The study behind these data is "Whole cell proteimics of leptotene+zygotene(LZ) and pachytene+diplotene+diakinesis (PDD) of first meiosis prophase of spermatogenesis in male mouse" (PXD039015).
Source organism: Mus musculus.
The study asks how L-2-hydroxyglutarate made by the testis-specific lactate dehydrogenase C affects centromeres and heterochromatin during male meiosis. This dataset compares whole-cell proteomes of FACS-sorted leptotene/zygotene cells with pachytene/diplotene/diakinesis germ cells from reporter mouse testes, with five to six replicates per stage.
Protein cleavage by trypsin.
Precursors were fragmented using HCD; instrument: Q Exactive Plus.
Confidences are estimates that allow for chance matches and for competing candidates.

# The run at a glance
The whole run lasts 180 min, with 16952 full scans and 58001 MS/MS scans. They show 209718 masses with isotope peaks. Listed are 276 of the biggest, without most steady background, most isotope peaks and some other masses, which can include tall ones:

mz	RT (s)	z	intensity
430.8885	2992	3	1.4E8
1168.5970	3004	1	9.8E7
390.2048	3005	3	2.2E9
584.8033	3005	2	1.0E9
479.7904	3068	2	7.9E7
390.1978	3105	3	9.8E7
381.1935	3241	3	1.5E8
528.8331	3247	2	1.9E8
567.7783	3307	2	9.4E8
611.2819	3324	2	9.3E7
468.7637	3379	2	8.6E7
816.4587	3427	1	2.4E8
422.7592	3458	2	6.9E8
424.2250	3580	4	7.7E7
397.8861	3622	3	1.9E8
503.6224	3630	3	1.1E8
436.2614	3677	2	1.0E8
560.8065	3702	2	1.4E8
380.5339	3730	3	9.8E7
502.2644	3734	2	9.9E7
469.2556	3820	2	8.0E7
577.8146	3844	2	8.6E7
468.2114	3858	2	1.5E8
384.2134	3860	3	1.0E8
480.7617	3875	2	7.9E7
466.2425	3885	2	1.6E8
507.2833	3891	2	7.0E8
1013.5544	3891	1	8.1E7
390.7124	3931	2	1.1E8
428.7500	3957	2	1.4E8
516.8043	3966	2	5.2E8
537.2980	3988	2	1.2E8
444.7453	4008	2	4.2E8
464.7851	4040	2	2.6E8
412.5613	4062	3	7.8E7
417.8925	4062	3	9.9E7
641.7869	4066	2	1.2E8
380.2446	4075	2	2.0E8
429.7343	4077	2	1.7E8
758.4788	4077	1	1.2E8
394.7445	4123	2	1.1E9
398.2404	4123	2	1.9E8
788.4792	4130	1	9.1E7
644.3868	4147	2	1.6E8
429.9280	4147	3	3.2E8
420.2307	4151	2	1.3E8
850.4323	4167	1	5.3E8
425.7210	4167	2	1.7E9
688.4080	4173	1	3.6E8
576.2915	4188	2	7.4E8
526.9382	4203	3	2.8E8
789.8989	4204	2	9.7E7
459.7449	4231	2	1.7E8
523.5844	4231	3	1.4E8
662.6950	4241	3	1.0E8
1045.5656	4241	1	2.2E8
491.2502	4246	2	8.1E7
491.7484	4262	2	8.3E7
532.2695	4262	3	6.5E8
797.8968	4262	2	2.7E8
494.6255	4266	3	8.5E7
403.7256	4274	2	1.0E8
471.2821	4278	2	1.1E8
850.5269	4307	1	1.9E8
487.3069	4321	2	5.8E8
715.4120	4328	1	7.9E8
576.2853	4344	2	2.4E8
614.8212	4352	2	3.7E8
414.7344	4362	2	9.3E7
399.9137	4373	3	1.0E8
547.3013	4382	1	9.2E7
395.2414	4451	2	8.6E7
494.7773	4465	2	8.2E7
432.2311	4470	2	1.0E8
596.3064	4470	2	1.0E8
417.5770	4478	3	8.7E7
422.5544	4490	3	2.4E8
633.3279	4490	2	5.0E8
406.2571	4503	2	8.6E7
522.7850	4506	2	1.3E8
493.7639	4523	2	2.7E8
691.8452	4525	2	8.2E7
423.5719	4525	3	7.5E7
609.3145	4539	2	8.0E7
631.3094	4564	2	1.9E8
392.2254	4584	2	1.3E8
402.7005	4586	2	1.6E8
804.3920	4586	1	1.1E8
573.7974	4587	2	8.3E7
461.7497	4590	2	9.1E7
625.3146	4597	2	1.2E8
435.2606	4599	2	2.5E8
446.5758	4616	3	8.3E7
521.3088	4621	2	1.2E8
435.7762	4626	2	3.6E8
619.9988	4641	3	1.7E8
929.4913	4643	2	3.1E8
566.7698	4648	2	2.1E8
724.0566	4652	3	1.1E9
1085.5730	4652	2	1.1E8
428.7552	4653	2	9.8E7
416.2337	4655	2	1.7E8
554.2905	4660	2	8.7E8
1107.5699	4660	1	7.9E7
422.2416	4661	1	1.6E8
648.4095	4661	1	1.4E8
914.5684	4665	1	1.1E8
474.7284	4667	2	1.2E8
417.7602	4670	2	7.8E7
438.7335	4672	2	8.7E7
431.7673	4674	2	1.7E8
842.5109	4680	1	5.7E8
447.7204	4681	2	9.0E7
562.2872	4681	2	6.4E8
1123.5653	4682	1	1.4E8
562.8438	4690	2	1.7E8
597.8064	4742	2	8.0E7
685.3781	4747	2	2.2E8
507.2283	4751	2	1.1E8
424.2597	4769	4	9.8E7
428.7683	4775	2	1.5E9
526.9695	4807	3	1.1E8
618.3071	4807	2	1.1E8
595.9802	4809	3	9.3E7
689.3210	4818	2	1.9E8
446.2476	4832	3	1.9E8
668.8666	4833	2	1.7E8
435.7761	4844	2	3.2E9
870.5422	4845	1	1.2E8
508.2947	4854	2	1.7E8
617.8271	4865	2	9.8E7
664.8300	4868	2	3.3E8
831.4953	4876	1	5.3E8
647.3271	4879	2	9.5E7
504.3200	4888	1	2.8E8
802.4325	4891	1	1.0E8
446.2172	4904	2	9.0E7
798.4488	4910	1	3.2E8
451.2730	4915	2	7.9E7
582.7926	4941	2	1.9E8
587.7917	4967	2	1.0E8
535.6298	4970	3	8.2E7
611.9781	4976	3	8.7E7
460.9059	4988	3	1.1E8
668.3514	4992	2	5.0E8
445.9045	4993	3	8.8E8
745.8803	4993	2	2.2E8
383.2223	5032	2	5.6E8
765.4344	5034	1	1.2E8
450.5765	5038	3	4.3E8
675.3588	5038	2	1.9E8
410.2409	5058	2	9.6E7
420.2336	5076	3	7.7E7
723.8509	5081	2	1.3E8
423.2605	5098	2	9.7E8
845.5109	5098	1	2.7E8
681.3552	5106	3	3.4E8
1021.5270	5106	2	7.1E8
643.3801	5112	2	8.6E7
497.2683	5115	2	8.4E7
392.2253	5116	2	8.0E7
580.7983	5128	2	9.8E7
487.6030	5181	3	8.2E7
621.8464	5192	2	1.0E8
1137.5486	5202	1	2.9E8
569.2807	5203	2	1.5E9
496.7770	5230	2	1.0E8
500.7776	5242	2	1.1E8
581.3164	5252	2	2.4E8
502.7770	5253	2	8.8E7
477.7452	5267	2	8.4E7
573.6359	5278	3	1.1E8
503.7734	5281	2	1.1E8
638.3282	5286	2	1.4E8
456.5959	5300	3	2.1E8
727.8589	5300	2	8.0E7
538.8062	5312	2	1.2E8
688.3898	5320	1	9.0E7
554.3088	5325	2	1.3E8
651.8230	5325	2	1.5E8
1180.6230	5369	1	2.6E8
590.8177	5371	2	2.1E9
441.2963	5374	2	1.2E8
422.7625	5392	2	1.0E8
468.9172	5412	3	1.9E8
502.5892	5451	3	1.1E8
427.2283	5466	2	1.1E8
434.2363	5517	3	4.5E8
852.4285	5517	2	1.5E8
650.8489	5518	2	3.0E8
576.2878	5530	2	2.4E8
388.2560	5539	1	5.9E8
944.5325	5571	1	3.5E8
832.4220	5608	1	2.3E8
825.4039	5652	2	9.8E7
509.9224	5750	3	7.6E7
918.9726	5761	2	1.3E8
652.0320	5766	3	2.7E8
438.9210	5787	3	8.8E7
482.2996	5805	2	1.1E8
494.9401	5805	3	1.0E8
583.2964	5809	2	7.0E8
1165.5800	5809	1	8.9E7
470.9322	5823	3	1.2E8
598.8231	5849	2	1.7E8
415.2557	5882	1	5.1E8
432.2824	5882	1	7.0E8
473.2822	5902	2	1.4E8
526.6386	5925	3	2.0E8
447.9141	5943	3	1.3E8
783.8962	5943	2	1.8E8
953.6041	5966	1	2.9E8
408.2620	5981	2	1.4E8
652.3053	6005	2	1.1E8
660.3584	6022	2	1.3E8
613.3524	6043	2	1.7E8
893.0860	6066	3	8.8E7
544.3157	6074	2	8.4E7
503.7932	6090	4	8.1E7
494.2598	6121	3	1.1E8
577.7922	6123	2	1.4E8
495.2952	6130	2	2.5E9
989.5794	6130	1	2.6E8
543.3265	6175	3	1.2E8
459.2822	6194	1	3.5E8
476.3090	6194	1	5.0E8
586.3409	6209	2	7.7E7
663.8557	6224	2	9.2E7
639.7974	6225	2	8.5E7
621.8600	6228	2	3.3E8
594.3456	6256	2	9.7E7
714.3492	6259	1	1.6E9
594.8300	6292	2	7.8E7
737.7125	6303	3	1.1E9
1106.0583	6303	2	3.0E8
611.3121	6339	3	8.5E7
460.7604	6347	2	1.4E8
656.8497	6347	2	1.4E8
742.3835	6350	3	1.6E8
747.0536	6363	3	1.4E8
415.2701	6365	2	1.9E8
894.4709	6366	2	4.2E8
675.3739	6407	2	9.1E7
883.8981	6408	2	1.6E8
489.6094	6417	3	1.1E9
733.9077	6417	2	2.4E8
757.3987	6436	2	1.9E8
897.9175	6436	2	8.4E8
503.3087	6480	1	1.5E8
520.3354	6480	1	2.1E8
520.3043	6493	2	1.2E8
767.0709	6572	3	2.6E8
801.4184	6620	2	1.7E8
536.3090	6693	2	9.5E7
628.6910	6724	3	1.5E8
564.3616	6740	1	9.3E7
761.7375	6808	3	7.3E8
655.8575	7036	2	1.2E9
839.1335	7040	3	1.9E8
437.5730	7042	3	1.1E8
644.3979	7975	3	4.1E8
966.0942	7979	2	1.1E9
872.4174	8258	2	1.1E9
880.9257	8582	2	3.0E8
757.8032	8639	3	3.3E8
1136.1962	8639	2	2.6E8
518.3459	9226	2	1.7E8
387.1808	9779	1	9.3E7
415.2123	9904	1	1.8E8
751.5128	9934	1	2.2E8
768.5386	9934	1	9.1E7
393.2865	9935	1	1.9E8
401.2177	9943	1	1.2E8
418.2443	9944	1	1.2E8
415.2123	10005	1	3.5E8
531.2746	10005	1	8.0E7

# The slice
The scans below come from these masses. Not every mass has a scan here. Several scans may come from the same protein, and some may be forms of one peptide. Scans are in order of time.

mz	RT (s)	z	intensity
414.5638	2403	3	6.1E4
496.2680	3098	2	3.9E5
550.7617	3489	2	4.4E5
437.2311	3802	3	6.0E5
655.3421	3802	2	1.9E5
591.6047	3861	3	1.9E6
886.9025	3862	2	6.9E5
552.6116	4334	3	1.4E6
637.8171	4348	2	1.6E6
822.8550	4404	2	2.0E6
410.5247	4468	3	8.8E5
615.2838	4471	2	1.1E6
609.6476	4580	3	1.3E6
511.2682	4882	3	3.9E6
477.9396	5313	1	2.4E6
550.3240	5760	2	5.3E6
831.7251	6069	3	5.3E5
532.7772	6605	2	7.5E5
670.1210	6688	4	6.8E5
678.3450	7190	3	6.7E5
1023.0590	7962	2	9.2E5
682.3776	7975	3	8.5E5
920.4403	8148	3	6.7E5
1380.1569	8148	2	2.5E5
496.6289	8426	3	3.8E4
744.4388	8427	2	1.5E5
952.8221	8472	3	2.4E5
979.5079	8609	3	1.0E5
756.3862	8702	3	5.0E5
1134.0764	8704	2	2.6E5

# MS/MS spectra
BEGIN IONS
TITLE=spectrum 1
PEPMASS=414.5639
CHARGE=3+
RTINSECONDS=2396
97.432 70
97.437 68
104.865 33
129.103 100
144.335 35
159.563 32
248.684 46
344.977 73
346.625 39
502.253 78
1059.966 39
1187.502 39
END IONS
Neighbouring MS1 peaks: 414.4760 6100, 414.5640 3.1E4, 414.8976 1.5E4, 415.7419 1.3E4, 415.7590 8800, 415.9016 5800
Interpreted peaks: 502.25 [y4], 129.10 [b2^2+ +KK]
Proposed peptide: KKAPVTDPEEK
Chance of being right: 60%
From: Sister chromatid cohesion protein PDS5 homolog B (Pds5b, Q4VA53), if the peptide is right

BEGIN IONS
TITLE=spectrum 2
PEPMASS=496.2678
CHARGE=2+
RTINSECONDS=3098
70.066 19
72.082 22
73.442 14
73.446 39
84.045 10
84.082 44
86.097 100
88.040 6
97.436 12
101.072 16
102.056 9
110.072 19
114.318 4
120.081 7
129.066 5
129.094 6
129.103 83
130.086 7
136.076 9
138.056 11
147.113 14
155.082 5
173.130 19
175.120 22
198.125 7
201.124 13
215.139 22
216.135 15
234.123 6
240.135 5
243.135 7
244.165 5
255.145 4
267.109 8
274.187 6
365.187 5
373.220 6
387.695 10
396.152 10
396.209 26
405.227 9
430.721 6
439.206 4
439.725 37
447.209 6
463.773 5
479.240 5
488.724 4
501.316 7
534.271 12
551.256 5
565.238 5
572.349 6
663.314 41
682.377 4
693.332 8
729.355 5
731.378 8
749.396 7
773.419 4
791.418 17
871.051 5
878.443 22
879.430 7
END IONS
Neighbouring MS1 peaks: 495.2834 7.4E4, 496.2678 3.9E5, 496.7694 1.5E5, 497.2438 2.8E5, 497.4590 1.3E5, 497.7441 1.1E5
Interpreted peaks: 175.12 [y1 +R], 274.19 [y2 +V], 405.23 [y3 +M], 534.27 [y4 +E], 663.31 [y5 +E], 396.21 [y6^2+ +K], 878.44 [y7 +S], 439.73 [y7^2+], 201.12 [b2 +IS], 387.70 [y6-17^2+], 430.72 [y7-18^2+], 173.13 [a2], 198.13 [internal-SK-18], 216.14 [internal-SK], 72.08 [immonium V], 84.05 [immonium E-18], 84.08 [immonium K-17], 86.10 [immonium L/I], 102.06 [immonium E]
Proposed peptide: ISKEEMVR
Chance of being right: 99%
From: Sister chromatid cohesion protein PDS5 homolog B (Pds5b, Q4VA53)

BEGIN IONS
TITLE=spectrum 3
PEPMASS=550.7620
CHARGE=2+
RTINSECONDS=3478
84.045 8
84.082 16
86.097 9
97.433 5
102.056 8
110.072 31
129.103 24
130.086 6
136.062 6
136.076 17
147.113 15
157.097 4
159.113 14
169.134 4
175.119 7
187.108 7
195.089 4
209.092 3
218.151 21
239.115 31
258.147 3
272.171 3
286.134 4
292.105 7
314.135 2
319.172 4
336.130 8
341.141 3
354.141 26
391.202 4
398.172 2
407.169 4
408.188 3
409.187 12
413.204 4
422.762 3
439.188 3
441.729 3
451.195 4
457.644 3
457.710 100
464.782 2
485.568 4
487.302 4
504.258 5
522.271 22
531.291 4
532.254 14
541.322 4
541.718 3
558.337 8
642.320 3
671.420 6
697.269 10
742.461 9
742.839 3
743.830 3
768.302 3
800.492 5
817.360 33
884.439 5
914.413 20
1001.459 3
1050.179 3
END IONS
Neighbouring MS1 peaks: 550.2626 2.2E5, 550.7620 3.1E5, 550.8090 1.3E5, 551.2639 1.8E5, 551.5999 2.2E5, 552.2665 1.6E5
Interpreted peaks: 147.11 [y1 +K], 218.15 [y2 +A], 817.36 [y7], 409.19 [y7^2+], 914.41 [y8 +P], 457.71 [y8^2+], 187.11 [b2 +VS], 129.10 [y1-18], 130.09 [y1-17], 159.11 [a2], 697.27 [internal-PPEDEE], 84.05 [immonium E-18], 84.08 [immonium K-17], 102.06 [immonium E]
Proposed peptide: VSPPEDEEAK
Chance of being right: 99%
From: SURP and G-patch domain-containing protein 1 (Sugp1, Q8CH02)
Another precursor seems to contribute: DGSVAIASKPR (2+), giving 175.12 [y1], 272.17 [y2], 487.30 [y4], 558.34 [y5], 671.42 [y6], 742.46 [y7]

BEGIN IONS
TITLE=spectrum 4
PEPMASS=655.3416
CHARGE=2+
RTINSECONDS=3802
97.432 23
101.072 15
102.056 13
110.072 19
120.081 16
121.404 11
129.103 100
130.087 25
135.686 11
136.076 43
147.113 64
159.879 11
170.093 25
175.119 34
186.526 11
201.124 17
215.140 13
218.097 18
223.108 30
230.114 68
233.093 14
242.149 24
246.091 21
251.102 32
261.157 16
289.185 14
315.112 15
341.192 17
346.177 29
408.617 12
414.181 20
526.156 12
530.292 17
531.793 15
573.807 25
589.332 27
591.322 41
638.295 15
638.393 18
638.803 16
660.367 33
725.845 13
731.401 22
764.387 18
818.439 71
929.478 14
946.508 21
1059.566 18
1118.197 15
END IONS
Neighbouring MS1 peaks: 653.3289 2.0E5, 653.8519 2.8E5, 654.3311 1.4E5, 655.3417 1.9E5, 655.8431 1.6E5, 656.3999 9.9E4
Interpreted peaks: 147.11 [y1 +K], 289.19 [y3 +AA], 589.33 [y6 +GKD], 660.37 [y7 +A], 731.40 [y8 +A], 818.44 [y9 +S], 946.51 [y10 +Q], 1059.57 [y11 +L], 530.29 [y11^2+], 573.81 [y12^2+ +S], 251.10 [b2 +YS], 129.10 [y1-18], 130.09 [y1-17], 201.12 [y2-17], 929.48 [y10-17], 233.09 [b2-18], 346.18 [b3-18], 223.11 [a2], 230.11 [internal-SAA], 242.15 [internal-LQ], 101.07 [immonium Q], 136.08 [immonium Y]
Proposed peptide: YSLQSAAGKDAAK
Chance of being right: 99%
From: Sister chromatid cohesion protein PDS5 homolog B (Pds5b, Q4VA53)

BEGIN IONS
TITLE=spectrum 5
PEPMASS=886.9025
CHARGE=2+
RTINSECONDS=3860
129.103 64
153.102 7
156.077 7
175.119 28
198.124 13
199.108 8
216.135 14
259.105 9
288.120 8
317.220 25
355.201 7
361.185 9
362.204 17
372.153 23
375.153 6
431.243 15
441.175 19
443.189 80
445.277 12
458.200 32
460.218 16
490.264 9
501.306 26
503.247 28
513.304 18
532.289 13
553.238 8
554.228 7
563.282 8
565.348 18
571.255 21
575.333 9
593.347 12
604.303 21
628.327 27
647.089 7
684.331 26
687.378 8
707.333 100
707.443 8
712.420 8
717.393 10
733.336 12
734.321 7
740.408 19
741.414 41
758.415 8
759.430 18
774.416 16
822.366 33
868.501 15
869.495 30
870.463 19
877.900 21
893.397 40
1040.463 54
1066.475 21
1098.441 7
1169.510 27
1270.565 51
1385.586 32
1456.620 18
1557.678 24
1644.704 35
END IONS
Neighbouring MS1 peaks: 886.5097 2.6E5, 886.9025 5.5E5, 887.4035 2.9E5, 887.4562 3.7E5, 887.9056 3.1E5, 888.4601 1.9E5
Interpreted peaks: 175.12 [y1 +R], 361.19 [y3 +GE], 563.28 [y5 +TT], 707.33 [y7 +GS], 822.37 [y8 +D], 893.40 [y9 +A], 1040.46 [y10 +F], 1169.51 [y11 +E], 1270.57 [y12 +T], 1385.59 [y13 +D], 1456.62 [y14 +A], 1557.68 [y15 +T], 1644.70 [y16 +S], 216.14 [b2 +KS], 503.25 [b5 +TAD], 604.30 [b6 +T], 733.34 [b7 +E], 1066.48 [b10 +FAD], 198.12 [b2-18], 199.11 [b2-17], 553.24 [b11-18^2+], 877.90 [precursor-18^2+], 288.12 [internal-TAD], 375.15 [internal-STAD]
Proposed peptide: KSTADTEFADGSTTGER
Chance of being right: 99%
From: 3'-5' RNA helicase YTHDC2 (Ythdc2, B2RR83)

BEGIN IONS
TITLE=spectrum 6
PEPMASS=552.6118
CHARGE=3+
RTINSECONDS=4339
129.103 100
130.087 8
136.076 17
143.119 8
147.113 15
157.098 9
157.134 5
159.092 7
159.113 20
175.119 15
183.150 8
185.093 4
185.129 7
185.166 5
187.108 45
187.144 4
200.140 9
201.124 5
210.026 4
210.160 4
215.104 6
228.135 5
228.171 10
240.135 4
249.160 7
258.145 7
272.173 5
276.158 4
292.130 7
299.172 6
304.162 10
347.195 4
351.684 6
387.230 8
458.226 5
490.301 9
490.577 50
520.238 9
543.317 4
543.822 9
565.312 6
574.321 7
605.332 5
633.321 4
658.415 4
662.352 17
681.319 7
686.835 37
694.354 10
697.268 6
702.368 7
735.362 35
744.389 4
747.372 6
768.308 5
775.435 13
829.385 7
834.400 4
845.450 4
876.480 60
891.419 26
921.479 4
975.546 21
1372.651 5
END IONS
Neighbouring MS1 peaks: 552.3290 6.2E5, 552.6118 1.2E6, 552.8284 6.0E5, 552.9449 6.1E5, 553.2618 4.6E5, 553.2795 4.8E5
Compared with scan 3, this peptide measures about 555.30 Da heavier. Shared peaks include that scan's b2 and y1. Moved by the same mass, divided by the ion's charge: that scan's y7 to 1372.65 (y12 here), y7^2+ to 686.84 (y12^2+ here), y8^2+ to 735.36 (y13^2+ here).
Interpreted peaks: 147.11 [y1 +K], 276.16 [y2 +E], 347.20 [y3 +A], 574.32 [y5 +NL], 387.23 [y7^2+ +AK], 1372.65 [y12], 686.84 [y12^2+], 458.23 [y12^3+], 735.36 [y13^2+ +P], 490.58 [y13^3+], 187.11 [b2 +VS], 129.10 [y1-18], 130.09 [y1-17], 258.15 [y2-18], 159.11 [a2], 299.17 [internal-NLA], 697.27 [internal-PPEDEE]
Proposed peptide: VSPPEDEEAKNLAEK
Chance of being right: 99%
From: SURP and G-patch domain-containing protein 1 (Sugp1, Q8CH02)

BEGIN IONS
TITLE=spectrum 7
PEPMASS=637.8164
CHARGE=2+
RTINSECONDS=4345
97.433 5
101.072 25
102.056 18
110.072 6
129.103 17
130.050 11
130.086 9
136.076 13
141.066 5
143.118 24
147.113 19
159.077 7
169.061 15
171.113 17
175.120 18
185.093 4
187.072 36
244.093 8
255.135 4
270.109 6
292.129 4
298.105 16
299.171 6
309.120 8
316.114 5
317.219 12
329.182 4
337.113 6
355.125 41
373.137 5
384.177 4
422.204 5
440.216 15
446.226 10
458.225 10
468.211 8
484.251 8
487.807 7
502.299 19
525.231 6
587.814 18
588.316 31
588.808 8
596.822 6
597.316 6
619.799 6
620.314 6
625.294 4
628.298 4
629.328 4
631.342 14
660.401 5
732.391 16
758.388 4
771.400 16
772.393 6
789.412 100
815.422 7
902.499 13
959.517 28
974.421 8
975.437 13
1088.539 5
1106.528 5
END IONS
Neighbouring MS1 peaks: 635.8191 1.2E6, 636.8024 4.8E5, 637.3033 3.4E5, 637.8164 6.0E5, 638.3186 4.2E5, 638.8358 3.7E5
Interpreted peaks: 147.11 [y1 +K], 317.22 [y3 +GI], 502.30 [y5 +GQ], 631.34 [y6 +E], 732.39 [y7 +T], 789.41 [y8 +G], 902.50 [y9 +L], 959.52 [y10 +G], 187.07 [b2 +EG], 316.11 [b3 +E], 373.14 [b4 +G], 129.10 [y1-18], 130.09 [y1-17], 771.40 [y8-18], 169.06 [b2-18], 298.11 [b3-18], 355.13 [b4-18], 468.21 [b5-18], 525.23 [b6-18], 102.06 [a1], 159.08 [a2], 143.12 [internal-GL-28], 171.11 [internal-GL], 244.09 [internal-GEG], 299.17 [internal-QGI], 329.18 [internal-GLGT], 101.07 [immonium Q]
Proposed peptide: EGEGLGTEGQGIK
Chance of being right: 99%
From: SURP and G-patch domain-containing protein 1 (Sugp1, Q8CH02)

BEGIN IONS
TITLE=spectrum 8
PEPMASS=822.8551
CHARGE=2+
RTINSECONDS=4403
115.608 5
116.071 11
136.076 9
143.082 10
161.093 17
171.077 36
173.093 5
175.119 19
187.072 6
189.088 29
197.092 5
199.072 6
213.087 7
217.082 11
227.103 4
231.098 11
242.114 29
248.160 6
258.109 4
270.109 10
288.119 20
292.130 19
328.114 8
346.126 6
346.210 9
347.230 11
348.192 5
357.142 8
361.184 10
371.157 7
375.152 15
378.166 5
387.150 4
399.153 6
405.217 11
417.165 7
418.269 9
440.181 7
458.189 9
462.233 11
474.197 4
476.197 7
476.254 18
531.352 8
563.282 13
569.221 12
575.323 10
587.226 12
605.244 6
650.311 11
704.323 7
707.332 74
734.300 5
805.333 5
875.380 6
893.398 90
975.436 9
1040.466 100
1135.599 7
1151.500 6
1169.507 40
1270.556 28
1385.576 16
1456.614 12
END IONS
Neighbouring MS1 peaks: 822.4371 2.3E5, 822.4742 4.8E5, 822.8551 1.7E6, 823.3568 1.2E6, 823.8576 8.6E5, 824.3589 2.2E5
Compared with scan 5, this peptide measures about 128.09 Da lighter. The peaks in common include that scan's y5, y7, y9, y10, y11, y12, y13 and y14. Shifted by that mass: scan 5's b5 to 375.15 (b4 here), b6 to 476.20 (b5 here), b7 to 605.24 (b6 here).
Interpreted peaks: 175.12 [y1 +R], 361.18 [y3 +GE], 462.23 [y4 +T], 563.28 [y5 +T], 650.31 [y6 +S], 707.33 [y7 +G], 893.40 [y9 +AD], 1040.47 [y10 +F], 1169.51 [y11 +E], 1270.56 [y12 +T], 1385.58 [y13 +D], 1456.61 [y14 +A], 189.09 [b2 +ST], 375.15 [b4 +AD], 476.20 [b5 +T], 605.24 [b6 +E], 875.38 [y9-18], 1151.50 [y11-18], 171.08 [b2-18], 242.11 [b3-18], 357.14 [b4-18], 458.19 [b5-18], 587.23 [b6-18], 734.30 [b7-18], 805.33 [b8-18], 161.09 [a2], 173.09 [internal-TA], 187.07 [internal-AD], 199.07 [internal-DT-18], 213.09 [internal-TE-18], 217.08 [internal-DT], 231.10 [internal-TE], 270.11 [internal-TAD-18], 288.12 [internal-TAD], 328.11 [internal-DTE-18], 346.13 [internal-DTE], 378.17 [internal-TEF], 417.17 [internal-ADTE]
Proposed peptide: STADTEFADGSTTGER
Chance of being right: 99%
From: 3'-5' RNA helicase YTHDC2 (Ythdc2, B2RR83)

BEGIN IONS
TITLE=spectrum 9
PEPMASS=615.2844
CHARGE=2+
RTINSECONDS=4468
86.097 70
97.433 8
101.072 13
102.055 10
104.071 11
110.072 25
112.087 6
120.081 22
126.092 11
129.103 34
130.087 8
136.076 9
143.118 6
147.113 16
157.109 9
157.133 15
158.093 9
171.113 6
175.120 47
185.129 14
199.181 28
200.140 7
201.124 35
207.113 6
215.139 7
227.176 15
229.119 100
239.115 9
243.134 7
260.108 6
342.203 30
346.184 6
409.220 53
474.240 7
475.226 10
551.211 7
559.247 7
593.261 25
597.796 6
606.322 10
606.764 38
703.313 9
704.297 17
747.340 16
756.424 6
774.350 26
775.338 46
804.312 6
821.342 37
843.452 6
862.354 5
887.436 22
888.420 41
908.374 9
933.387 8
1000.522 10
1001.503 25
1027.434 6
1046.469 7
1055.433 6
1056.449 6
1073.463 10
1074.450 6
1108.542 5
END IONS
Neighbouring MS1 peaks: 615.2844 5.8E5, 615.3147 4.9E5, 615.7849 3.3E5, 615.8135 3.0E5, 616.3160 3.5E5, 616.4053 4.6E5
Interpreted peaks: 175.12 [y1 +R], 409.22 [y3 +SF], 1073.46 [y9], 559.25 [b5], 821.34 [b7 +FD], 908.37 [b8 +S], 1055.43 [b9 +F], 157.11 [y1-18], 158.09 [y1-17], 804.31 [b7-17], 606.76 [precursor-17^2+], 102.06 [immonium E], 112.09 [immonium R-17], 120.08 [immonium F]
Proposed peptide: RGESEFDSFR
Chance of being right: 99%
From: 3'-5' RNA helicase YTHDC2 (Ythdc2, B2RR83)

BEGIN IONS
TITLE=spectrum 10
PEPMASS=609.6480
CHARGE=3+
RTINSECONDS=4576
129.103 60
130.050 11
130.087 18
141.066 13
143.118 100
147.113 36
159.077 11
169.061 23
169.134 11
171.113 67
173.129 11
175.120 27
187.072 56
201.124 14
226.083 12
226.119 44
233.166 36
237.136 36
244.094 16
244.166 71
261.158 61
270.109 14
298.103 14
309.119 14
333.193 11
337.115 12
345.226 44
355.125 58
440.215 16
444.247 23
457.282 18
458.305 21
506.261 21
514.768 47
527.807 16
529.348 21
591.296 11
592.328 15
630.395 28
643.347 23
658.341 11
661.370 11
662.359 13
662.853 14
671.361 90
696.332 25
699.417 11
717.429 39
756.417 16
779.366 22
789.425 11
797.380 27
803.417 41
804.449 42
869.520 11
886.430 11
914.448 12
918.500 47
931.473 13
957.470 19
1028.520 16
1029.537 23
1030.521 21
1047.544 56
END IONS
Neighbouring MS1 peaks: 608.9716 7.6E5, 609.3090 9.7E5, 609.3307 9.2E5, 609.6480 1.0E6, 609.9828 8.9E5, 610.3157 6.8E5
Compared with scan 7, the neutral mass is about 552.30 Da heavier. Shared peaks include that scan's b2 and y1. Moved by the same mass: that scan's y3 to 869.52 (y8 here).
Interpreted peaks: 147.11 [y1 +K], 261.16 [y2 +N], 457.28 [y4 +PV], 699.42 [y6 +KN], 869.52 [y8 +GI], 527.81 [y10^2+ +GQ], 592.33 [y11^2+ +E], 671.36 [y13^2+ +GT], 756.42 [y15^2+ +GL], 187.07 [b2 +EG], 129.10 [y1-18], 130.09 [y1-17], 662.36 [y13-18^2+], 662.85 [y13-17^2+], 169.06 [b2-18], 298.10 [b3-18], 355.13 [b4-18], 159.08 [a2], 226.08 [internal-GEG-18], 244.09 [internal-GEG]
Proposed peptide: EGEGLGTEGQGIKNPVNK
Chance of being right: 99%
From: SURP and G-patch domain-containing protein 1 (Sugp1, Q8CH02)

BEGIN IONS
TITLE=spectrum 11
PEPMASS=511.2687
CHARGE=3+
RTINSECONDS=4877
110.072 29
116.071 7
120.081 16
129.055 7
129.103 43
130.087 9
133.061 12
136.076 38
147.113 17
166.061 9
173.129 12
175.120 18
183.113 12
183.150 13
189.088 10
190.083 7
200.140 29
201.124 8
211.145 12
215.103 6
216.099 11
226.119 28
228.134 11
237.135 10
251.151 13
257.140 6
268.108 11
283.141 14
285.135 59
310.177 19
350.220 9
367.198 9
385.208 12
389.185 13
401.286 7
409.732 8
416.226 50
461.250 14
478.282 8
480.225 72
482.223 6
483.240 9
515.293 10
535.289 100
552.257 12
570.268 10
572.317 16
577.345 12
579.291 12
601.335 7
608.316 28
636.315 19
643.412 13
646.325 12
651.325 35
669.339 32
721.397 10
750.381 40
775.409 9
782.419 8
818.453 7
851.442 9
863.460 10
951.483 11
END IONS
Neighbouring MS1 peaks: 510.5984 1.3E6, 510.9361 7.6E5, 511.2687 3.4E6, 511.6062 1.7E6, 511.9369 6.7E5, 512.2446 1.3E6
Interpreted peaks: 147.11 [y1 +K], 310.18 [y2 +Y], 535.29 [y4 +PQ], 750.38 [y6 +SQ], 863.46 [y7 +L], 285.14 [b2 +FH], 483.24 [b4 +PT], 570.27 [b5 +S], 669.34 [b6 +V], 782.42 [b7 +L], 129.10 [y1-18], 130.09 [y1-17], 646.33 [y5-17], 552.26 [b5-18], 651.33 [b6-18], 851.44 [b8-18], 257.14 [a2], 173.13 [internal-LS-28], 183.11 [internal-LS-18], 189.09 [internal-TS], 201.12 [internal-LS], 216.10 [internal-SQ], 226.12 [internal-QP], 385.21 [internal-PTSV], 389.19 [internal-PQY], 110.07 [immonium H], 120.08 [immonium F], 136.08 [immonium Y]
Proposed peptide: FHPTSVLSQPQYK
Chance of being right: 99%
From: 3'-5' RNA helicase YTHDC2 (Ythdc2, B2RR83)

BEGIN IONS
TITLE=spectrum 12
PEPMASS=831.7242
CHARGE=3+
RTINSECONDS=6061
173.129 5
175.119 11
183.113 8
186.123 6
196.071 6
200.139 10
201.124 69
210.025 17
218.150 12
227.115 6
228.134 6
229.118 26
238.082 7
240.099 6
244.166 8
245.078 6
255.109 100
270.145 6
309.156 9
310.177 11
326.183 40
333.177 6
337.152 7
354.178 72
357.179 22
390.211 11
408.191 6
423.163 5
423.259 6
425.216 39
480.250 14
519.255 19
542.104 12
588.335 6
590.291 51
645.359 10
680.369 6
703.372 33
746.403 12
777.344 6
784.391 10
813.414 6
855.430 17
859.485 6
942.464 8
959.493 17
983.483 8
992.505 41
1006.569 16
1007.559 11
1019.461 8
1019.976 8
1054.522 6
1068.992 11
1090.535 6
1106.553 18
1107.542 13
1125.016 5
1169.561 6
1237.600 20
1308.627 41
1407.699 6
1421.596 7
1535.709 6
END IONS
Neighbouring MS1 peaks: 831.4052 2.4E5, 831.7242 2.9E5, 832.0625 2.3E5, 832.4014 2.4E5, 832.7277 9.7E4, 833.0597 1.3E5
Interpreted peaks: 310.18 [y2 +YK], 423.26 [y3 +L], 784.39 [y6 +TME], 855.43 [y7 +A], 983.48 [y8 +Q], 1054.52 [y9 +A], 1169.56 [y10 +D], 1019.46 [y19^2+], 1068.99 [y20^2+ +V], 229.12 [b2 +DI], 357.18 [b3 +Q], 519.26 [y9-17^2+], 201.12 [a2]
Proposed peptide: DIQVGNTGHSSVEDAQATMELYK
Chance of being right: 90%
From: Interferon-stimulated 20 kDa exonuclease-like 2 (Isg20l2, Q3U1G5)

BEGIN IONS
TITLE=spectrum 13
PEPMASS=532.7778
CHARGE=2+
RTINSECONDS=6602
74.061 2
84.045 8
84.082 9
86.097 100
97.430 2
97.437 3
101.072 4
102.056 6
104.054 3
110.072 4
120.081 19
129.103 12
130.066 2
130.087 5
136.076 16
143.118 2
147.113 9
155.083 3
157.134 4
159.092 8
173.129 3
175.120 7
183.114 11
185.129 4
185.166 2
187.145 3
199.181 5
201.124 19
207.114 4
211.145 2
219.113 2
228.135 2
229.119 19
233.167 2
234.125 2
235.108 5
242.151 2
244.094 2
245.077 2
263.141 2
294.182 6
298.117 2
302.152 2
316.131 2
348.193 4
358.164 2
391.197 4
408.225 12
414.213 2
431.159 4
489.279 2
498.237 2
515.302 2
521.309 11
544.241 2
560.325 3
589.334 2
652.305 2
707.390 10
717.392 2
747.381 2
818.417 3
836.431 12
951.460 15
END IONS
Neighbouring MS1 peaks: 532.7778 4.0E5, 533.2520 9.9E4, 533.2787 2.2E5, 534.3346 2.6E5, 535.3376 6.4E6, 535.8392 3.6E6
Interpreted peaks: 147.11 [y1 +K], 294.18 [y2 +F], 408.23 [y3 +N], 521.31 [y4 +L], 707.39 [y5 +W], 836.43 [y6 +E], 951.46 [y7 +D], 229.12 [b2 +LD], 358.16 [b3 +E], 544.24 [b4 +W], 129.10 [y1-18], 130.09 [y1-17], 391.20 [y3-17], 818.42 [y6-18], 201.12 [a2], 228.14 [internal-LN], 245.08 [internal-DE], 298.12 [internal-EW-18], 316.13 [internal-EW], 414.21 [internal-WLN], 431.16 [internal-DEW], 84.05 [immonium E-18], 84.08 [immonium K-17], 86.10 [immonium L/I], 102.06 [immonium E], 120.08 [immonium F], 159.09 [immonium W]
Proposed peptide: LDEWLNFK
Chance of being right: 99%
From: 3'-5' RNA helicase YTHDC2 (Ythdc2, B2RR83)

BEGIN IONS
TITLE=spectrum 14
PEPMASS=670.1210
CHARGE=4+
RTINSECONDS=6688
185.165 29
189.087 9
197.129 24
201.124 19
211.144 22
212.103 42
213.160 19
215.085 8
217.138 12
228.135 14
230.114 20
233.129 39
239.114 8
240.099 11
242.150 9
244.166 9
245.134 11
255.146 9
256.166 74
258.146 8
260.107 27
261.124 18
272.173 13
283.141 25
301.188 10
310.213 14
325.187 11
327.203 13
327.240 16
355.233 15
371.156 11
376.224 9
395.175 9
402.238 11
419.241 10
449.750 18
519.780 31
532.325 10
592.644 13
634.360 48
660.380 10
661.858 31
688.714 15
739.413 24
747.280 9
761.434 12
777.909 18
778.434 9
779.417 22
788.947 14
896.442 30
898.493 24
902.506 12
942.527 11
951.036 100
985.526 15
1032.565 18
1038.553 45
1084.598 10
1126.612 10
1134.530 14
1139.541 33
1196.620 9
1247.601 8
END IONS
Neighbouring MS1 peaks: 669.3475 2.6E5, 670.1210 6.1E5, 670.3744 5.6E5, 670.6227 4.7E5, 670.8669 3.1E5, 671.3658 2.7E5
Interpreted peaks: 244.17 [y2 +PK], 301.19 [y3 +G], 402.24 [y4 +T], 376.22 [y10^3+], 739.41 [y13^2+ +HVD], 788.95 [y14^2+ +V], 902.51 [y16^2+ +NL], 951.04 [y17^2+ +P], 634.36 [y17^3+], 1032.57 [y18^2+ +Y], 688.71 [y18^3+], 256.17 [b3 +AAL], 355.23 [b4 +V], 942.53 [y17-17^2+], 327.24 [a4], 228.14 [internal-VAG], 260.11 [internal-AGM], 325.19 [internal-PNL], 327.20 [internal-NLV], 660.38 [internal-PNLVHV]
Proposed peptide: AALVAGMYPNLVHVDRENVILTGPK
Chance of being right: 99%
From: 3'-5' RNA helicase YTHDC2 (Ythdc2, B2RR83)
Another precursor seems to contribute: AASAPYFEILEK (2+), giving 230.11 [b3], 778.43 [y6], 1038.55 [y8], 1196.62 [y10]

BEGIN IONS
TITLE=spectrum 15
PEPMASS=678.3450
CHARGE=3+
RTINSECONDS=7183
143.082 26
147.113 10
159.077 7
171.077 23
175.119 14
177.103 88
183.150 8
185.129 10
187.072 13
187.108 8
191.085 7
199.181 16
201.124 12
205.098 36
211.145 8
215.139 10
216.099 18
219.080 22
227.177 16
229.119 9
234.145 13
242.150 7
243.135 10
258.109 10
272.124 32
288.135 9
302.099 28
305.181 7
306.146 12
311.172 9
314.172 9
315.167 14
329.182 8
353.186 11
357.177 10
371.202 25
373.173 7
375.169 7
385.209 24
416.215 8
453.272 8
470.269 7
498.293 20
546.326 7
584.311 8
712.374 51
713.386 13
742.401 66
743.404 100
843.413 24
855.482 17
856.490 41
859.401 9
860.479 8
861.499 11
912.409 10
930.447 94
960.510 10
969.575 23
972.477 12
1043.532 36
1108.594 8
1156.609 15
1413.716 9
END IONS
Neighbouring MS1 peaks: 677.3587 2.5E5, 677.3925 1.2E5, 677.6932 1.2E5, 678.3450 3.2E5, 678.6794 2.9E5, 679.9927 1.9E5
Interpreted peaks: 147.11 [y1 +K], 234.15 [y2 +S], 371.20 [y3 +H], 470.27 [y4 +V], 584.31 [y5 +N], 712.37 [y7 +GA], 843.41 [y8 +M], 930.45 [y9 +S], 1043.53 [y10 +I], 1156.61 [y11 +L], 1413.72 [y13 +EQ], 205.10 [b2 +GF], 306.15 [b3 +T], 288.14 [b3-18], 375.17 [b4-18], 859.40 [b8-18], 972.48 [b9-18], 177.10 [a2], 315.17 [internal-SQV], 357.18 [internal-QVE], 416.22 [internal-TSQV]
Proposed peptide: GFTSQVEQLISMGANVHSK
Chance of being right: 99%
From: 3'-5' RNA helicase YTHDC2 (Ythdc2, B2RR83)
Another precursor seems to contribute: AAELLLPAAAAWR (2+), giving 143.08 [b2], 175.12 [y1], 272.12 [b3], 385.21 [b4], 498.29 [b5], 742.40 [y7], 855.48 [y8]

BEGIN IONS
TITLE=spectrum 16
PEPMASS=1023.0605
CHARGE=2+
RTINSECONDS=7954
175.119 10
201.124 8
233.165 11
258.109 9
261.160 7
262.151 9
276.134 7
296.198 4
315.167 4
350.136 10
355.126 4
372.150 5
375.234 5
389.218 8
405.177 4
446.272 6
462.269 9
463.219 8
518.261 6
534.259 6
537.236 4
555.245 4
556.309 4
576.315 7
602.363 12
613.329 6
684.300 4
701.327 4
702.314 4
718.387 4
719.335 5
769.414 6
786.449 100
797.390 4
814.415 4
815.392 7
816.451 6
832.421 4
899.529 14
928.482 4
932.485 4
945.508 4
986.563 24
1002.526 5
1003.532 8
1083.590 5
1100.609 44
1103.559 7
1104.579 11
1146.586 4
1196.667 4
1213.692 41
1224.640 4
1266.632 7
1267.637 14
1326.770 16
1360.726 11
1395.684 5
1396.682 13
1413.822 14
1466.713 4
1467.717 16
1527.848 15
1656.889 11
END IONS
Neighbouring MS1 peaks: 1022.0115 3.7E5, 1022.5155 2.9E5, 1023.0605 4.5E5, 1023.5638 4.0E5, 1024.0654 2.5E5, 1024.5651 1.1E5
Interpreted peaks: 175.12 [y1 +R], 262.15 [y2 +S], 375.23 [y3 +L], 462.27 [y4 +S], 576.32 [y5 +N], 786.45 [y7 +PL], 899.53 [y8 +L], 986.56 [y9 +S], 1100.61 [y10 +N], 1213.69 [y11 +L], 1326.77 [y12 +L], 1413.82 [y13 +S], 1527.85 [y14 +N], 1656.89 [y15 +E], 261.16 [b2 +LF], 389.22 [b3 +Q], 518.26 [b4 +E], 719.34 [b6 +NS], 832.42 [b7 +L], 945.51 [b8 +L], 1146.59 [b10 +NS], 769.41 [y7-17], 1083.59 [y10-17], 1196.67 [y11-17], 701.33 [b6-18], 702.31 [b6-17], 814.42 [b7-18], 815.39 [b7-17], 928.48 [b8-17], 233.17 [a2], 258.11 [internal-QE], 276.13 [internal-FQ], 315.17 [internal-NSL], 372.15 [internal-QEN], 405.18 [internal-FQE]
Proposed peptide: LFQENSLLNSLPLNSLSR
Chance of being right: 99%
From: Renin receptor (Atp6ap2, Q9CYN9)
Another precursor seems to contribute: ISFDLAEYTADVDGVGTLR (2+), giving 201.12 [b2], 446.27 [y4], 463.22 [b4], 602.36 [y6], 1002.53 [y10], 1266.63 [y12], 1395.68 [y13], 1466.71 [y14]

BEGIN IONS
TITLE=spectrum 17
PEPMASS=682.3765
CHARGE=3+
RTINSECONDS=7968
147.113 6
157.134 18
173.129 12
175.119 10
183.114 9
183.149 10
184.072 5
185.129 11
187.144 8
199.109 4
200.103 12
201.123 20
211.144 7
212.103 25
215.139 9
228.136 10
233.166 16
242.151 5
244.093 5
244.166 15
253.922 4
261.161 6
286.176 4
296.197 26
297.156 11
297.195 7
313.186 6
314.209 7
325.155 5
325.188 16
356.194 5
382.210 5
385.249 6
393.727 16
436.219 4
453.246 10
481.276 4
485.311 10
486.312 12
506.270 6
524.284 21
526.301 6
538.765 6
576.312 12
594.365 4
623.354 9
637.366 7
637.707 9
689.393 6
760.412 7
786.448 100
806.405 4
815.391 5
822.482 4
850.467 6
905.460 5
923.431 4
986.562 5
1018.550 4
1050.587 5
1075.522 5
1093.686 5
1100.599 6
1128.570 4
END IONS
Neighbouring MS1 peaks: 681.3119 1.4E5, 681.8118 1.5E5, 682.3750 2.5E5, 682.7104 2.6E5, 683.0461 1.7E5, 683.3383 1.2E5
Same neutral mass as scan 16, in a different charge state and at about the same time. Recurring here: scan 16's b2, y1, y5, y7, y9 and y10.
Interpreted peaks: 175.12 [y1 +R], 576.31 [y5], 689.39 [y6 +L], 786.45 [y7 +P], 393.73 [y7^2+], 986.56 [y9 +SL], 1100.60 [y10 +N], 261.16 [b2 +LF], 815.39 [b7-17], 1128.57 [b10-18], 233.17 [a2], 296.20 [internal-SLL-18], 314.21 [internal-SLL], 325.19 [internal-PLN]
Proposed peptide: LFQENSLLNSLPLNSLSR
Chance of being right: 90%
From: Renin receptor (Atp6ap2, Q9CYN9)

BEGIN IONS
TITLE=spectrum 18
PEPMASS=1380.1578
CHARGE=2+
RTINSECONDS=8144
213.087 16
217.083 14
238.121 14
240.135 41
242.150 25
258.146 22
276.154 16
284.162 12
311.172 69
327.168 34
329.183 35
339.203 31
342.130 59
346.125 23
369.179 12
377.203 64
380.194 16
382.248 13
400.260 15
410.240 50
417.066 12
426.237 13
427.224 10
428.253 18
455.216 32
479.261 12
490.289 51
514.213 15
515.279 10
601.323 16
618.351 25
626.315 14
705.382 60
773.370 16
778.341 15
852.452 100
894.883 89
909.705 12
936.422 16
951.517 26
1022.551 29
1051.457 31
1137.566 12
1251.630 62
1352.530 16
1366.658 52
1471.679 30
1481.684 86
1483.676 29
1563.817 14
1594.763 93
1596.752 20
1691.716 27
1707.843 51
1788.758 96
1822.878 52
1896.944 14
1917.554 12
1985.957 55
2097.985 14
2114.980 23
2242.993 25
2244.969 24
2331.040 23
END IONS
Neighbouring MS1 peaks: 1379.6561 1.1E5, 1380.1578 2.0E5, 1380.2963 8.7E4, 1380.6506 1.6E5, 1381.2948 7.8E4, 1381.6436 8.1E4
Interpreted peaks: 276.15 [y2 +EK], 377.20 [y3 +T], 490.29 [y4 +L], 618.35 [y5 +Q], 705.38 [y6 +S], 852.45 [y7 +F], 951.52 [y8 +V], 1022.55 [y9 +A], 1137.57 [y10 +D], 1251.63 [y12 +GG], 1366.66 [y13 +D], 1481.68 [y14 +D], 1594.76 [y15 +L], 1707.84 [y16 +L], 1822.88 [y17 +D], 1985.96 [y18 +Y], 2114.98 [y19 +E], 2331.04 [y21 +SE], 242.15 [b3 +AVA], 329.18 [b4 +S], 428.25 [b5 +V], 515.28 [b6 +S], 773.37 [b8 +EE], 936.42 [b9 +Y], 1051.46 [b10 +D], 258.15 [y2-18], 601.32 [y5-17], 2097.99 [y19-17], 311.17 [b4-18], 410.24 [b5-18], 626.32 [b7-18], 400.26 [a5], 217.08 [internal-SE], 346.13 [internal-SEE]
Proposed peptide: AVASVSEEYDLLDDGGDAVFSQLTEK selected as M+1
Chance of being right: 99%
From: 3'-5' RNA helicase YTHDC2 (Ythdc2, B2RR83)

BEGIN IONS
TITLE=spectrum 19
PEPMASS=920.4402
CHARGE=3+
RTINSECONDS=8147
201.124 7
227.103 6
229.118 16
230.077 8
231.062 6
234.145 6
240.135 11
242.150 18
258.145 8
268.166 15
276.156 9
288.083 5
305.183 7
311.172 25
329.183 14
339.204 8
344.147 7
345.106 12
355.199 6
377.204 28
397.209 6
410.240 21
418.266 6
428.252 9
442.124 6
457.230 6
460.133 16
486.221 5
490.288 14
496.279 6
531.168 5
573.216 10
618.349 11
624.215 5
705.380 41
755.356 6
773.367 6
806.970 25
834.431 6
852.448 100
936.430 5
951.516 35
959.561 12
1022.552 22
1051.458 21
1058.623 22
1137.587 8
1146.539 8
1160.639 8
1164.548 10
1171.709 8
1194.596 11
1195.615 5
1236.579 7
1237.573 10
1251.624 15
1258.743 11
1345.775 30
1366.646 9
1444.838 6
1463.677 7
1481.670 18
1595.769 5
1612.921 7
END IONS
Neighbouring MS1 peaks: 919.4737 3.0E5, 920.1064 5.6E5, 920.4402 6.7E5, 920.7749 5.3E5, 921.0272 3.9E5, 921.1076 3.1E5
Interpreted peaks: 276.16 [y2 +EK], 377.20 [y3 +T], 490.29 [y4 +L], 618.35 [y5 +Q], 705.38 [y6 +S], 852.45 [y7 +F], 951.52 [y8 +V], 1022.55 [y9 +A], 1137.59 [y10 +D], 1194.60 [y11 +G], 1251.62 [y12 +G], 1366.65 [y13 +D], 1481.67 [y14 +D], 242.15 [b3 +AVA], 329.18 [b4 +S], 428.25 [b5 +V], 773.37 [b8 +SEE], 936.43 [b9 +Y], 1051.46 [b10 +D], 1164.55 [b11 +L], 258.15 [y2-18], 834.43 [y7-18], 1463.68 [y14-18], 311.17 [b4-18], 410.24 [b5-18], 755.36 [b8-18], 1146.54 [b11-18], 201.12 [internal-DL-28], 229.12 [internal-DL], 230.08 [internal-DGG], 231.06 [internal-DD], 288.08 [internal-DDG], 344.15 [internal-LDD], 345.11 [internal-DDGG], 457.23 [internal-DLLD]
Proposed peptide: AVASVSEEYDLLDDGGDAVFSQLTEK selected as M+1
Chance of being right: 99%
From: 3'-5' RNA helicase YTHDC2 (Ythdc2, B2RR83)

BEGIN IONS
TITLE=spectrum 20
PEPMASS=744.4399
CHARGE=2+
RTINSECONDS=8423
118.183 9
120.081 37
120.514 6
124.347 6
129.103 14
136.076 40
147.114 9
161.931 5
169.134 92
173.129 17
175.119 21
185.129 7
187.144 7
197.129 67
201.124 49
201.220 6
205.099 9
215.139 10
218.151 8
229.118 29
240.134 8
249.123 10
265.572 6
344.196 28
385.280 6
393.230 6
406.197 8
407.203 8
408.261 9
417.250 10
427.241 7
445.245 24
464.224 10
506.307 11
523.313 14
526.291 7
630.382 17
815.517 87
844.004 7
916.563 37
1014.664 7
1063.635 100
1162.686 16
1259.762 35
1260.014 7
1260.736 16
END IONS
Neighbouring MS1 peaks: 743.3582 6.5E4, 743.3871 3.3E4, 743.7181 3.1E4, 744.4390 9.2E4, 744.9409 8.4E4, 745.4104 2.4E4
Interpreted peaks: 175.12 [y1 +R], 393.23 [y3 +AF], 506.31 [y4 +L], 815.52 [y7 +PLV], 408.26 [y7^2+], 916.56 [y8 +T], 1063.64 [y9 +F], 1162.69 [y10 +V], 1259.76 [y11 +P], 630.38 [y11^2+], 229.12 [b2 +VE], 523.31 [y9-18^2+], 201.12 [a2], 169.13 [internal-PV-28], 185.13 [internal-LA], 197.13 [internal-PV], 249.12 [internal-FT], 344.20 [internal-PVF], 445.25 [internal-PVFT], 120.08 [immonium F]
Proposed peptide: VEPVFTPLVLAFR
Chance of being right: 99%
From: Terminal uridylyltransferase 4 (Tut4, B2RX14)

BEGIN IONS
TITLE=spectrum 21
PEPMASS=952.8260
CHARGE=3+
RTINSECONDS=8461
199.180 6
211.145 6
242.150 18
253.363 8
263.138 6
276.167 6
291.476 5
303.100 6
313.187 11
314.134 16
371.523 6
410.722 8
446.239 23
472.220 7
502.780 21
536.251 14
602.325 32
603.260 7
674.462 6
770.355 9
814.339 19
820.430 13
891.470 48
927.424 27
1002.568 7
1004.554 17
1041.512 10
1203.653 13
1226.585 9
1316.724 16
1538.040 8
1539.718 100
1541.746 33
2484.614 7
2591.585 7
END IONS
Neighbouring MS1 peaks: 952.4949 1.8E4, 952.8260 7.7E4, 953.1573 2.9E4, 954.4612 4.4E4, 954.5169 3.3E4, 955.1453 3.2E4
Interpreted peaks: 276.17 [y2 +TR], 536.25 [y4 +EM], 814.34 [y6 +YD], 927.42 [y7 +I], 1226.59 [y9 +WL], 1539.72 [y12 +PTD], 770.36 [y12^2+], 211.15 [b2 +IP], 820.43 [b9], 891.47 [b10 +A], 1004.55 [b11 +I], 1203.65 [b13 +QA], 1316.72 [b14 +L], 242.15 [internal-IQ], 313.19 [internal-AIQ], 314.13 [internal-PTD]
Proposed peptide: IPPANGQAAAIQALPTDWLIYDEMTR selected as M+1
Chance of being right: 85%
From: 3'-5' RNA helicase YTHDC2 (Ythdc2, B2RR83)

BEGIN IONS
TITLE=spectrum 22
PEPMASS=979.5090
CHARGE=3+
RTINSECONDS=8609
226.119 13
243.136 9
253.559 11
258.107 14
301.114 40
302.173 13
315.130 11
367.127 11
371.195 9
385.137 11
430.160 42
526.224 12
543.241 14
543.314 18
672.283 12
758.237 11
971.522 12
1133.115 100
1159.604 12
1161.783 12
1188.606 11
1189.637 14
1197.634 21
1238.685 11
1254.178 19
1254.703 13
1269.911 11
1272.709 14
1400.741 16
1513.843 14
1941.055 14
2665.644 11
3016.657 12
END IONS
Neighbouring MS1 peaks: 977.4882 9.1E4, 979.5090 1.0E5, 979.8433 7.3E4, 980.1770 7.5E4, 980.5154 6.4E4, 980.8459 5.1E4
Interpreted peaks: 543.31 [y5], 1159.60 [y9], 1272.71 [y10 +L], 1400.74 [y11 +Q], 1513.84 [y12 +L], 1941.06 [y16], 1133.12 [y19^2+ +PQV], 1197.63 [y20^2+ +E], 1254.18 [y21^2+ +L], 301.11 [b3 +DGQ], 430.16 [b4 +E], 543.24 [b5 +L], 672.28 [b6 +E], 1254.70 [y10-18], 526.22 [b5-17], 1188.61 [b20-18^2+], 226.12 [internal-PQ], 243.14 [internal-EL], 258.11 [internal-QE], 315.13 [internal-GQE], 371.20 [internal-QEL]
Proposed peptide: DGQELEPQVGEQLLQLW(diox)ERLPLGEK
Chance of being right: 35%
From: 3'-5' RNA helicase YTHDC2 (Ythdc2, B2RR83), if the peptide is right

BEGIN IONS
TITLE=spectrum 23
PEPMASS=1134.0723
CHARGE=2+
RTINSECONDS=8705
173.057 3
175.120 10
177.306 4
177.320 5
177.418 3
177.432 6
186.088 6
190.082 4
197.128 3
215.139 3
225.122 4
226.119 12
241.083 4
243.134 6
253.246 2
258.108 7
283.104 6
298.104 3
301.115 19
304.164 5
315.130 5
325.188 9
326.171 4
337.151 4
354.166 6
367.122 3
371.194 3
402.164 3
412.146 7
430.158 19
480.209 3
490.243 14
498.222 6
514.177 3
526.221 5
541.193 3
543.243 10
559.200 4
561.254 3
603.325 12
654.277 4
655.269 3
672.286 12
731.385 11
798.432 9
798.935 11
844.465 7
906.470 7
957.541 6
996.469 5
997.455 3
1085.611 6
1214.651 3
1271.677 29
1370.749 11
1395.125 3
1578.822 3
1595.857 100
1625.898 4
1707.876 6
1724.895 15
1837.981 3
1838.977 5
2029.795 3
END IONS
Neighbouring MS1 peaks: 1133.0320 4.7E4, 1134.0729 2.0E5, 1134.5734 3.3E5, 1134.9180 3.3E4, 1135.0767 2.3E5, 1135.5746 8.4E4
Interpreted peaks: 175.12 [y1 +R], 304.16 [y2 +E], 490.24 [y3 +W], 603.33 [y4 +L], 731.39 [y5 +Q], 844.47 [y6 +L], 957.54 [y7 +L], 1085.61 [y8 +Q], 1214.65 [y9 +E], 1271.68 [y10 +G], 1370.75 [y11 +V], 1595.86 [y13 +PQ], 798.43 [y13^2+], 1724.90 [y14 +E], 1837.98 [y15 +L], 173.06 [b2 +DG], 301.12 [b3 +Q], 430.16 [b4 +E], 543.24 [b5 +L], 672.29 [b6 +E], 996.47 [b9 +PQV], 1578.82 [y13-17], 1707.88 [y14-17], 283.10 [b3-18], 412.15 [b4-18], 526.22 [b5-17], 654.28 [b6-18], 655.27 [b6-17], 402.16 [a4], 186.09 [internal-GQ], 215.14 [internal-EL-28], 225.12 [internal-EL-18], 226.12 [internal-PQ], 243.13 [internal-EL], 258.11 [internal-QE], 315.13 [internal-GQE], 325.19 [internal-PQV], 371.19 [internal-QEL], 798.94 [y13^2+ isotope], 1838.98 [y15 isotope]
Proposed peptide: DGQELEPQVGEQLLQLWER
Chance of being right: 99%
From: 3'-5' RNA helicase YTHDC2 (Ythdc2, B2RR83)

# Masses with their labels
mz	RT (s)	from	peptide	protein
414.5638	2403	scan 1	KKAPVTDPEEK (uncertain)	Pds5b, if the peptide is right
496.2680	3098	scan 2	ISKEEMVR	Pds5b
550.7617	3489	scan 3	VSPPEDEEAK	Sugp1
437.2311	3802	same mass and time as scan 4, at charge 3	YSLQSAAGKDAAK	Pds5b
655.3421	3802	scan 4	YSLQSAAGKDAAK	Pds5b
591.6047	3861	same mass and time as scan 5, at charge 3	KSTADTEFADGSTTGER	Ythdc2
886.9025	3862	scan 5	KSTADTEFADGSTTGER	Ythdc2
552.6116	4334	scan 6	VSPPEDEEAKNLAEK	Sugp1
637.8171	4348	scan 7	EGEGLGTEGQGIK	Sugp1
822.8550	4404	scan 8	STADTEFADGSTTGER	Ythdc2
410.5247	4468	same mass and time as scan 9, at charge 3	RGESEFDSFR	Ythdc2
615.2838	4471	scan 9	RGESEFDSFR	Ythdc2
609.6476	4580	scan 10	EGEGLGTEGQGIKNPVNK	Sugp1
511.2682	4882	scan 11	FHPTSVLSQPQYK	Ythdc2
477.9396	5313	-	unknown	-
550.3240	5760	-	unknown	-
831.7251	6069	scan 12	DIQVGNTGHSSVEDAQATMELYK	Isg20l2
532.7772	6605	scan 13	LDEWLNFK	Ythdc2
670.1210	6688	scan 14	AALVAGMYPNLVHVDRENVILTGPK	Ythdc2
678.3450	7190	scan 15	GFTSQVEQLISMGANVHSK	Ythdc2
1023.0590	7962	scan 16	LFQENSLLNSLPLNSLSR	Atp6ap2
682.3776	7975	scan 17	LFQENSLLNSLPLNSLSR	Atp6ap2
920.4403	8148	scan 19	AVASVSEEYDLLDDGGDAVFSQLTEK selected as M+1	Ythdc2
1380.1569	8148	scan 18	AVASVSEEYDLLDDGGDAVFSQLTEK selected as M+1	Ythdc2
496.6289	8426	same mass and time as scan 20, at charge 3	VEPVFTPLVLAFR	Tut4
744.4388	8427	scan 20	VEPVFTPLVLAFR	Tut4
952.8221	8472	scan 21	IPPANGQAAAIQALPTDWLIYDEMTR selected as M+1	Ythdc2
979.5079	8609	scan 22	DGQELEPQVGEQLLQLW(diox)ERLPLGEK (only a guess)	Ythdc2, if the peptide is right
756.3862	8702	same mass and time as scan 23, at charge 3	DGQELEPQVGEQLLQLWER	Ythdc2
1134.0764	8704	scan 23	DGQELEPQVGEQLLQLWER	Ythdc2

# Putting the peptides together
- Scans 2 and 4: 2 peptides of Sister chromatid cohesion protein PDS5 homolog B (Pds5b, Q4VA53). These scans cover residues 26-33 and 419-431 of its 1446 residues. Scan 1 may belong here too.
- Scans 3, 6, 7 and 10: 4 peptides of SURP and G-patch domain-containing protein 1 (Sugp1, Q8CH02). These scans cover residues 251-265 and 575-592 of its 643 residues.
- Scans 5, 8, 9, 11, 13, 14, 15, 18, 19, 21 and 23: 10 peptides of 3'-5' RNA helicase YTHDC2 (Ythdc2, B2RR83). These scans cover residues 196-205, 446-471, 533-551, 988-1012, 1018-1030, 1032-1057, 1122-1129, 1215-1231 and 1417-1435 of its 1445 residues. Scan 22 may belong here too.